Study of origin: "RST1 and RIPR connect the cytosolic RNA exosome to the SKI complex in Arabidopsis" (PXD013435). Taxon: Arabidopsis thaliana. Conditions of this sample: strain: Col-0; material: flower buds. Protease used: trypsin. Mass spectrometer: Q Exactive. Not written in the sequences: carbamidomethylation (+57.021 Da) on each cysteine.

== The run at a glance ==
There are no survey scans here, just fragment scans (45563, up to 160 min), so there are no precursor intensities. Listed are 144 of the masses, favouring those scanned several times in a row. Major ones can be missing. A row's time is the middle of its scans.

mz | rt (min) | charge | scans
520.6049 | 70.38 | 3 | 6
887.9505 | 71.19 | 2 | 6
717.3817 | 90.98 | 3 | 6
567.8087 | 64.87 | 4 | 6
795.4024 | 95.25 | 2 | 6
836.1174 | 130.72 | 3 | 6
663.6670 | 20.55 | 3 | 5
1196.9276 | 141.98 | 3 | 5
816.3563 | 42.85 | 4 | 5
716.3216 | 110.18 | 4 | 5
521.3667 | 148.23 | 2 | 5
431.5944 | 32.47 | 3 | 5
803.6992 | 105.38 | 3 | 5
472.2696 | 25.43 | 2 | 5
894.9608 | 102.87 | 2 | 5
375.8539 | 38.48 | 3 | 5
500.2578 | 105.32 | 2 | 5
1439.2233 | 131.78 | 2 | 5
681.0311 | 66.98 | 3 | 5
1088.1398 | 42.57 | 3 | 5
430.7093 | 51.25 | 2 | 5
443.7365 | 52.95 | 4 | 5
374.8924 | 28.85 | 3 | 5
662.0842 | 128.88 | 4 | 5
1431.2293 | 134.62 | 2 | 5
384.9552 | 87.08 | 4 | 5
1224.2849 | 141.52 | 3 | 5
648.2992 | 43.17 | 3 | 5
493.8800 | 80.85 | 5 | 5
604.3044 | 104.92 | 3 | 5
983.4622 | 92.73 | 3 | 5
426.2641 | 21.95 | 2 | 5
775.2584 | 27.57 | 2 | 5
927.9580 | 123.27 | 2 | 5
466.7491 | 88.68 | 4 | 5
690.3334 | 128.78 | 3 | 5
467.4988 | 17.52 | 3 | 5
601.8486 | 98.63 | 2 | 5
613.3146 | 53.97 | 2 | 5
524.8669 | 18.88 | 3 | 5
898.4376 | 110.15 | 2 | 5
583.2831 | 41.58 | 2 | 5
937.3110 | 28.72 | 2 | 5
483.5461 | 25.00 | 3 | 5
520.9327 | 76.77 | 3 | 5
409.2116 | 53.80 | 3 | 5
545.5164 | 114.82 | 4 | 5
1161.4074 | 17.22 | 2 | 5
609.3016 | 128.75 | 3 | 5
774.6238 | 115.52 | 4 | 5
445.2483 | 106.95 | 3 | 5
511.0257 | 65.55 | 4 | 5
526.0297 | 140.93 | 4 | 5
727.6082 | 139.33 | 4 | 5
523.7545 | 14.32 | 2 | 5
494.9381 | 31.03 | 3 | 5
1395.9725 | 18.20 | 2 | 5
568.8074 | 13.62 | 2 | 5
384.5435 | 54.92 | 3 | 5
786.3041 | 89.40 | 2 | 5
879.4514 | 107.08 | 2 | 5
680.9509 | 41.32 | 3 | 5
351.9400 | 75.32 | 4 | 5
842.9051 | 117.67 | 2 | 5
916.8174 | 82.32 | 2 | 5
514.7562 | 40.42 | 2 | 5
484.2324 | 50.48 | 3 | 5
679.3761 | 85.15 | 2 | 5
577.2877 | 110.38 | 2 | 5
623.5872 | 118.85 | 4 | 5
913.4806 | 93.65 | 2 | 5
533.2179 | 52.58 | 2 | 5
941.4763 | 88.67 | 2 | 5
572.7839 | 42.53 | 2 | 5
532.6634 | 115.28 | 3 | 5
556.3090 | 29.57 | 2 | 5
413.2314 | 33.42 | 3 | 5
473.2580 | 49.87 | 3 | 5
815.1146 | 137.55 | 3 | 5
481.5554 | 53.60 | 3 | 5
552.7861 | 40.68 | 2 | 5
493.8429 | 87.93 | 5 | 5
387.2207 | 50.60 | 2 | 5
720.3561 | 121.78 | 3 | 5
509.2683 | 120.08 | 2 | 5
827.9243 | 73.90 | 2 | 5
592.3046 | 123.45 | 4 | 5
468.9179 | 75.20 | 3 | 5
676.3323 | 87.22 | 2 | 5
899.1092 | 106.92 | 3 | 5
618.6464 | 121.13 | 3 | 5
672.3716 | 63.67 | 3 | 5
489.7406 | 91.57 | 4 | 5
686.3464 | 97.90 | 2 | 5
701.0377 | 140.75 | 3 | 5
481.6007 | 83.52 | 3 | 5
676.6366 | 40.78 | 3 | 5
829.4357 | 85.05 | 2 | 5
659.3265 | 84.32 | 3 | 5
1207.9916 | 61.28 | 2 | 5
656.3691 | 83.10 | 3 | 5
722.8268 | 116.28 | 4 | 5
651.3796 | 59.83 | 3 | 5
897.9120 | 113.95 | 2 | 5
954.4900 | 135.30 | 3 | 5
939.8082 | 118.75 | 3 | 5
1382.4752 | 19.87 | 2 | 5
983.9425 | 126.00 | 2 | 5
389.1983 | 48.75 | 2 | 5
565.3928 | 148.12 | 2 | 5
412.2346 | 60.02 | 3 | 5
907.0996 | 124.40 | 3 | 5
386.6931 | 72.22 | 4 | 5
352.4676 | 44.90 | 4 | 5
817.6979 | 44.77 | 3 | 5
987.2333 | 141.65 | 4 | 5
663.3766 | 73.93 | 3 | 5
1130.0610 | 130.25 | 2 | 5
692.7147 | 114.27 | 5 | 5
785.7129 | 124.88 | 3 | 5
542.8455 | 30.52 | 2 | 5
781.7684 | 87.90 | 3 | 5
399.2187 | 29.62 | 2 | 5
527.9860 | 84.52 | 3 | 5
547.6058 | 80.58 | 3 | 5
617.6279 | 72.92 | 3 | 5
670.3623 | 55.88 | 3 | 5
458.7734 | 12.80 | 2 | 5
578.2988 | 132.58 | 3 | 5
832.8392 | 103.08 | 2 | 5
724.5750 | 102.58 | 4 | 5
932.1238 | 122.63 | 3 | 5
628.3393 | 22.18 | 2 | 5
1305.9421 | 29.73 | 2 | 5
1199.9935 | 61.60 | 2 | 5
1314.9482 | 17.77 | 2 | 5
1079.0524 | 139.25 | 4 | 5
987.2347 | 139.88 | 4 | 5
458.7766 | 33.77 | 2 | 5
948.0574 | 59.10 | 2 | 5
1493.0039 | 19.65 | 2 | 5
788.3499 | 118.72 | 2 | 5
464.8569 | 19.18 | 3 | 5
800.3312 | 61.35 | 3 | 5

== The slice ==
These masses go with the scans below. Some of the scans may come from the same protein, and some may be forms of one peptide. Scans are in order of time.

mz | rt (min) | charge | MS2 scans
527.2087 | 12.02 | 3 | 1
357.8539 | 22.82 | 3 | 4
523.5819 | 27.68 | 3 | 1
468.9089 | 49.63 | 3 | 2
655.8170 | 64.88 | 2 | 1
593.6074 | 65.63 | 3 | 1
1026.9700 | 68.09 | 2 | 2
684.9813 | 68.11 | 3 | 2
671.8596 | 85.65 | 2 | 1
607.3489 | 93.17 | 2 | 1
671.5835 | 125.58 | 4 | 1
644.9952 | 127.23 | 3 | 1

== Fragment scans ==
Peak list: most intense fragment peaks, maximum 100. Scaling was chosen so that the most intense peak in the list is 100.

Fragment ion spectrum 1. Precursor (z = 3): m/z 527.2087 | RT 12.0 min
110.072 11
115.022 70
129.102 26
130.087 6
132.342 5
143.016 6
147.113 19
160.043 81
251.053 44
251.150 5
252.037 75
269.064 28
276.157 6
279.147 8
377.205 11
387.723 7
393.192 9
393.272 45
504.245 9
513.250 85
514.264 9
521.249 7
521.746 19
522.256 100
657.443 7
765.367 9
Fragment assignments: nothing assigned
Candidate peptides: unassigned

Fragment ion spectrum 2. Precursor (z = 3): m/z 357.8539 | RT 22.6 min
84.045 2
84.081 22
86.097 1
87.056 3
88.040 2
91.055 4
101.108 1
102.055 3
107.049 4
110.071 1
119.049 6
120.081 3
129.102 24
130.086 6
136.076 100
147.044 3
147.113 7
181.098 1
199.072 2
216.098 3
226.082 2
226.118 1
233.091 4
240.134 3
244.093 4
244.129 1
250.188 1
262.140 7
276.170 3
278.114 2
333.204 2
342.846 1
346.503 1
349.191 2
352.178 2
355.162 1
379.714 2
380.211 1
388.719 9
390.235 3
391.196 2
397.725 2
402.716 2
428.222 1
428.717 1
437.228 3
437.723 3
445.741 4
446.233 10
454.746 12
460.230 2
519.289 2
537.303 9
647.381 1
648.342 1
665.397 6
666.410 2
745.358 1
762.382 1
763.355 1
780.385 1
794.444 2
Fragment assignments: nothing assigned
Candidate peptides: not identified

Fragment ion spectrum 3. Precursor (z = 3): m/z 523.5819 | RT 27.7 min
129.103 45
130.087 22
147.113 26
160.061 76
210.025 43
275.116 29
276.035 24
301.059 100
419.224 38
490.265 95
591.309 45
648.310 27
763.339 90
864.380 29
Fragment assignments: 147.113: y1, 419.224: y4, 490.265: y5, 591.309: y6, 648.310: b5, 763.339: b6, 864.380: b7, 129.103: y1-H2O, 130.087: y1-NH3
Candidate peptides:
- SQRFEDTNTASGQK (prob. 99%)
Source protein: Peptidyl-prolyl cis-trans isomerase CYP21-4 (CYP21-4, Q9C835)

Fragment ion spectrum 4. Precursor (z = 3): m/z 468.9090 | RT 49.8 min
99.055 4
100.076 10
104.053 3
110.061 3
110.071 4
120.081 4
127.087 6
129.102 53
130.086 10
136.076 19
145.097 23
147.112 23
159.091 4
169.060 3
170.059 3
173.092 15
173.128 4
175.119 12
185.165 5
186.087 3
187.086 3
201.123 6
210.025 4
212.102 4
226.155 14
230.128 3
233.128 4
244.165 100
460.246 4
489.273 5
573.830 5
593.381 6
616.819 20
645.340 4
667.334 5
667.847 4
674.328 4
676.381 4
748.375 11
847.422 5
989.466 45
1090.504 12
Fragment assignments: 147.112: y1, 244.165: y2, 460.246: y4, 616.819: y11^2+, 667.334: y12^2+, 173.092: b2, 129.102: y1-H2O, 130.086: y1-NH3, 226.155: y2-H2O, 212.102: b3-H2O, 145.097: a2, 173.128: internal-VT-CO, 201.123: internal-VT, 136.076: immonium Y
Candidate peptides:
- ATGYRAPEVTDPK (prob. 90%)
Source protein: Probable inactive receptor kinase At1g48480 (RKL1, Q9LP77)

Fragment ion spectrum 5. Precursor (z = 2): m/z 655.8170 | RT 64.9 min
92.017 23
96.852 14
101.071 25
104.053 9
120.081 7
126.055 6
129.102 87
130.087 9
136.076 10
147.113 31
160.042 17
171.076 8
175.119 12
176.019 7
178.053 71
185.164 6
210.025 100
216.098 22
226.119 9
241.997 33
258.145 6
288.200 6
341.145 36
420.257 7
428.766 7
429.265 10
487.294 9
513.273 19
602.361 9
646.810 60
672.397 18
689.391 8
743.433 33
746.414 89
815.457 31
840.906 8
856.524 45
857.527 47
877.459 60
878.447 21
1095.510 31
Fragment assignments: 175.119: y1, 288.200: y2, 602.361: y5, 689.391: y6, 746.414: y7, 877.459: y8, 1095.510: y10, 216.098: b2, 101.071: a1, 646.810: p-H2O^2+, 104.053: immonium M
Candidate peptides:
- QSSMMGSSQVIR (prob. 90%)
Source protein: Sugar transporter ERD6-like 6 (At1g75220, Q9FRL3)

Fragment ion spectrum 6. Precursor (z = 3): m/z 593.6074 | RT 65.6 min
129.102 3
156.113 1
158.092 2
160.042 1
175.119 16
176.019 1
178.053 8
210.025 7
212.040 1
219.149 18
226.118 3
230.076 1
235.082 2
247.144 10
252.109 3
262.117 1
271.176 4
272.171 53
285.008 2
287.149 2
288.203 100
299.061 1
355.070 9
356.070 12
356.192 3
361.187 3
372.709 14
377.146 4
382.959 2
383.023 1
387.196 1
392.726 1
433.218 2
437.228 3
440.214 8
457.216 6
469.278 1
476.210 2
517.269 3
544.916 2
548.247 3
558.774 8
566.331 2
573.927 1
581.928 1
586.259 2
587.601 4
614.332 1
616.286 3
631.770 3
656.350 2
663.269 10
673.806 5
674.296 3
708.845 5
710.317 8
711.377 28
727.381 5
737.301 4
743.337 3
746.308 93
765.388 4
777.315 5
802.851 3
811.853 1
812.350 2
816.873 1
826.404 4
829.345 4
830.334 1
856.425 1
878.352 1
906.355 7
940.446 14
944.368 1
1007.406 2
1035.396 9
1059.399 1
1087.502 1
Fragment assignments: 175.119: y1, 288.203: y2, 517.269: y4, 372.709: y6^2+, 437.228: y7^2+, 558.774: y9^2+, 616.286: y10^2+, 673.806: y11^2+, 433.218: b3, 548.247: b4, 663.269: b5, 777.315: b6, 906.355: b7, 1035.396: b8, 631.770: b10^2+, 746.308: b12^2+, 802.851: b13^2+, 158.092: y1-NH3, 271.176: y2-NH3, 656.350: y5-NH3, 727.381: y6-NH3, 856.425: y7-NH3, 743.337: y12-NH3^2+, 816.873: y13-NH3^2+, 737.301: b12-H2O^2+, 1007.406: a8, 587.601: p-H2O^3+, 230.076: internal-DN, 457.216: internal-ARND
Candidate peptides:
- (+42.01)-SFRDDNEEARNDLR (prob. 99%)
Source protein: Sugar transporter ERD6-like 6 (At1g75220, Q9FRL3)

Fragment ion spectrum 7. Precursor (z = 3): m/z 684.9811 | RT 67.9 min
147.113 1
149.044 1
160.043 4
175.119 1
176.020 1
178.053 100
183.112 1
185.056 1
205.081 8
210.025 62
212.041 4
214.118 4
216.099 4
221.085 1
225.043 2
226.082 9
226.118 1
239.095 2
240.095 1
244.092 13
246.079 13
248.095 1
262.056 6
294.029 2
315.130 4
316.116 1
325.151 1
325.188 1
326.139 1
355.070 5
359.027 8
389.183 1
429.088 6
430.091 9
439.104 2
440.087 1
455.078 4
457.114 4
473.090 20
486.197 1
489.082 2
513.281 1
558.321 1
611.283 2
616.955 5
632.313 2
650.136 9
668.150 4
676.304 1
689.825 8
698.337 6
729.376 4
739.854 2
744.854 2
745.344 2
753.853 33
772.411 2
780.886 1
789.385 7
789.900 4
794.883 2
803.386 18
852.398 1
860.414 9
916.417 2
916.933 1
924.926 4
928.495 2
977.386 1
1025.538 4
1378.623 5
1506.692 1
Fragment assignments: 205.081: y2, 389.183: b3, 772.411: b6, 632.313: b11^2+, 1378.623: b12, 689.825: b12^2+, 1506.692: b13, 753.853: b13^2+, 803.386: b14^2+, 860.414: b15^2+, 924.926: b16^2+, 316.116: y3-H2O, 486.197: b4-NH3, 744.854: b13-H2O^2+, 745.344: b13-NH3^2+, 794.883: b14-NH3^2+, 916.417: b16-NH3^2+, 315.130: internal-NEA
Candidate peptides:
- KMENLRPYSGSDQVNEAD (prob. 90%)
Source protein: Probable inactive receptor kinase At1g48480 (RKL1, Q9LP77)

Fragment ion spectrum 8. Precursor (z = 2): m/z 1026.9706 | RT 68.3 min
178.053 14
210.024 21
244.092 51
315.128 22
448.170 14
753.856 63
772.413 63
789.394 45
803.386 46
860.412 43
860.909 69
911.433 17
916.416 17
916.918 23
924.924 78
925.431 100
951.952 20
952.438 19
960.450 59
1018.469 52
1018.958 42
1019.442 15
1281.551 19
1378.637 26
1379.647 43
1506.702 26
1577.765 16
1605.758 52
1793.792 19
Same neutral mass as scan 7, at another charge and at about the same time. Shared peaks include that scan's b6, b12, b13, b13^2+, b14^2+, b15^2+ and b16^2+.
Fragment assignments: 448.170: y4, 1793.792: y16, 772.413: b6, 1378.637: b12, 1506.702: b13, 753.856: b13^2+, 1605.758: b14, 803.386: b14^2+, 860.412: b15^2+, 924.924: b16^2+, 960.450: b17^2+, 916.416: b16-NH3^2+, 951.952: b17-NH3^2+, 1577.765: a14, 1018.469: p-NH3^2+, 244.092: internal-EN, 315.128: internal-NEA, 860.909: b15^2+ 13C, 916.918: b16-NH3^2+ 13C, 925.431: b16^2+ 13C
Candidate peptides:
- KMENLRPYSGSDQVNEAD (prob. 90%)
Source protein: Probable inactive receptor kinase At1g48480 (RKL1, Q9LP77)

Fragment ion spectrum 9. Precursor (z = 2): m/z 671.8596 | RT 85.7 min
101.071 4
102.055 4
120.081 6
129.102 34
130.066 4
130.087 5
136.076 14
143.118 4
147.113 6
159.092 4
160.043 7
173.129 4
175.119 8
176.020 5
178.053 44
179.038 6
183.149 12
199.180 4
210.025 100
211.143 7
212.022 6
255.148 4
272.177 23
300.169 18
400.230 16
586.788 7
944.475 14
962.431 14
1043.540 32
Fragment assignments: 175.119: y1, 400.230: y3, 944.475: y8, 1043.540: y9, 300.169: b2, 272.177: a2, 101.071: immonium Q, 102.055: immonium E, 159.092: immonium W
Candidate peptides:
- WLVESQTVPQR (prob. 90%)
Source protein: THO complex subunit 2 (THO2, F4IAT2)

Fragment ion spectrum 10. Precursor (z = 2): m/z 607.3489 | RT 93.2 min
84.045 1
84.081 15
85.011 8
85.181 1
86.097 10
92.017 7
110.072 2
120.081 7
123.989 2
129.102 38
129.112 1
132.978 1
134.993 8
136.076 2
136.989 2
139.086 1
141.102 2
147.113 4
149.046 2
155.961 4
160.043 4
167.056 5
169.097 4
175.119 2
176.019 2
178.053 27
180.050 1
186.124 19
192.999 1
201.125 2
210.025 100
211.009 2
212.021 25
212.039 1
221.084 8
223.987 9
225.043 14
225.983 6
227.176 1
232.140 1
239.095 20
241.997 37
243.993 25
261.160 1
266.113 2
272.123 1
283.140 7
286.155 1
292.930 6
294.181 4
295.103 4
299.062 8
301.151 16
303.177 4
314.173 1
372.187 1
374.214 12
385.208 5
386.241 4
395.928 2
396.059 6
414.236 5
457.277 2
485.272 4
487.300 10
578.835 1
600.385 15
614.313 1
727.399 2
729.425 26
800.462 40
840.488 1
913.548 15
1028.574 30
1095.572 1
Fragment assignments: 175.119: y1, 232.140: y2, 303.177: y3, 374.214: y4, 487.300: y5, 600.385: y6, 729.425: y7, 800.462: y8, 913.548: y9, 457.277: y9^2+, 1028.574: y10, 578.835: y11^2+, 186.124: b2, 301.151: b3, 414.236: b4, 485.272: b5, 614.313: b6, 727.399: b7, 840.488: b8, 169.097: b2-NH3, 283.140: b3-H2O, 386.241: a4, 314.173: internal-LAE, 84.045: immonium E-H2O, 84.081: immonium K-NH3, 86.097: immonium L/I
Candidate peptides:
- GKDLAELIAAGR (prob. 99%)
Source protein: Large ribosomal subunit protein P2z (RPP2A, P51407) (or a close relative)

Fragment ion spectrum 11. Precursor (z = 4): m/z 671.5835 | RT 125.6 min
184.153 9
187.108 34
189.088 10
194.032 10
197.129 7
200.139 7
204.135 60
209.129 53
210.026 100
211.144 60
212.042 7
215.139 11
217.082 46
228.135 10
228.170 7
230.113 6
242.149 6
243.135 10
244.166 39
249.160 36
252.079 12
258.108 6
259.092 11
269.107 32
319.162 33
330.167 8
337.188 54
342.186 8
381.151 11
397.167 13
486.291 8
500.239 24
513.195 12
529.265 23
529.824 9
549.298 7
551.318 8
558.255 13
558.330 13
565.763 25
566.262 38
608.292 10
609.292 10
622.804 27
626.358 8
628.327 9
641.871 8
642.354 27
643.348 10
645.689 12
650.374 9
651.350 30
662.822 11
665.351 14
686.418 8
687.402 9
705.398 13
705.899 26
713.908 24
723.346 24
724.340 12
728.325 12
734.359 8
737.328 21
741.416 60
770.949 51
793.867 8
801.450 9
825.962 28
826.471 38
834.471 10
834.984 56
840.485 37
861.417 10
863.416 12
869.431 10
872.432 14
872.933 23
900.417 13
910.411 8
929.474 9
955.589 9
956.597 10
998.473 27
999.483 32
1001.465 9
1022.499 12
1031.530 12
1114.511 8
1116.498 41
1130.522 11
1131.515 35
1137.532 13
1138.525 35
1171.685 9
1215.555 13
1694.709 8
Fragment assignments: 244.166: y2, 900.417: y7, 1001.465: y8, 1116.498: y9, 1215.555: y10, 608.292: y10^2+, 737.328: y12^2+, 793.867: y13^2+, 642.354: b6, 741.416: b7, 840.485: b8, 549.298: b10^2+, 728.325: y12-H2O^2+
Candidate peptides:
- VLKGEDVVQEIEEVDTDEHFQPK (prob. 90%)
Source protein: Peptidyl-prolyl cis-trans isomerase CYP21-4 (CYP21-4, Q9C835)

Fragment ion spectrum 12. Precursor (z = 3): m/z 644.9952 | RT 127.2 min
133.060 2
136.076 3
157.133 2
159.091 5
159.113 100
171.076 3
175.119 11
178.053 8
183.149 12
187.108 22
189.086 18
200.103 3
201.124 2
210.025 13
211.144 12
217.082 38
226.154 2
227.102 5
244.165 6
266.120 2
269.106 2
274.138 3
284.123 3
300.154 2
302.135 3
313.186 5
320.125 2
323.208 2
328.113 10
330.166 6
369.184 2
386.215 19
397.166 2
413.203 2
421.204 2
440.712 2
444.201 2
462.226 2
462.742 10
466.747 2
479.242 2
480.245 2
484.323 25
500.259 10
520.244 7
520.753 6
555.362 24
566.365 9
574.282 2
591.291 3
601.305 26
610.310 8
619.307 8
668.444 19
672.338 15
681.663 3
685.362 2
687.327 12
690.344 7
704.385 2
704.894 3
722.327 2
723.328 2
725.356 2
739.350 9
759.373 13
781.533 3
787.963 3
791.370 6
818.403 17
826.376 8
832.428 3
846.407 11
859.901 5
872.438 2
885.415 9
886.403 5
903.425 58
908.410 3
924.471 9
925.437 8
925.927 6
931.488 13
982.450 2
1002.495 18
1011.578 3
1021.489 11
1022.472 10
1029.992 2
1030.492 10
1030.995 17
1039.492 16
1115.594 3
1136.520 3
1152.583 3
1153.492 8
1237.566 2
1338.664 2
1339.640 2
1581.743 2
Fragment assignments: 175.119: y1, 386.215: y3, 500.259: y4, 601.305: y5, 672.338: y6, 759.373: y7, 846.407: y8, 903.425: y9, 1002.495: y10, 187.108: b2, 302.135: b3, 619.307: b6, 690.344: b7, 818.403: b8, 931.488: b9, 369.184: y3-NH3, 885.415: y9-H2O, 886.403: y9-NH3, 284.123: b3-H2O, 159.113: a2, 274.138: a3, 200.103: internal-AQ, 313.186: internal-LAQ, 320.125: internal-DFG
Candidate peptides:
- VSDFGLAQLVGSSATNPNR (prob. 99%)
Source protein: Probable inactive receptor kinase At1g48480 (RKL1, Q9LP77)
Likely interfering peptide: GNFKDTYPDDLLAPVLR/3 at m/z 645.34, with 484.323: y4, 555.362: y5, 668.444: y6, 781.533: y7, 826.376: b7, 1011.578: y9

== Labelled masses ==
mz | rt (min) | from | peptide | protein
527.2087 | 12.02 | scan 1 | no label | -
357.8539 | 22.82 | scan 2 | no label | -
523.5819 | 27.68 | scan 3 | SQRFEDTNTASGQK | CYP21-4
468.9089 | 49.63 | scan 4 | ATGYRAPEVTDPK | RKL1
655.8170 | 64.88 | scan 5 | QSSMMGSSQVIR | At1g75220
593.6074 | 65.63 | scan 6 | (+42.01)-SFRDDNEEARNDLR | At1g75220
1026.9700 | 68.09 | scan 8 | KMENLRPYSGSDQVNEAD | RKL1
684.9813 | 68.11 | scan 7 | KMENLRPYSGSDQVNEAD | RKL1
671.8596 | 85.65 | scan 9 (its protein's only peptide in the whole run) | WLVESQTVPQR | THO2 (rests on one peptide)
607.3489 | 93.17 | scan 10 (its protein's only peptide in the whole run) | GKDLAELIAAGR | RPP2A (or a close relative) (rests on one peptide)
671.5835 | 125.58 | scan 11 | VLKGEDVVQEIEEVDTDEHFQPK | CYP21-4
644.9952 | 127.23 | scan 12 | VSDFGLAQLVGSSATNPNR | RKL1

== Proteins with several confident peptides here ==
- Scans 3 and 11: 2 peptides of Peptidyl-prolyl cis-trans isomerase CYP21-4 (CYP21-4, Q9C835). These scans cover residues 62-75 and 200-222 of its 236 residues.
- Scans 4, 7, 8 and 12: 3 peptides of Probable inactive receptor kinase At1g48480 (RKL1, Q9LP77). These scans cover residues 512-543 and 638-655 of its 655 residues.
- Scans 5 and 6: 2 peptides of Sugar transporter ERD6-like 6 (At1g75220, Q9FRL3). These scans cover residues 2-15 and 31-42 of its 487 residues.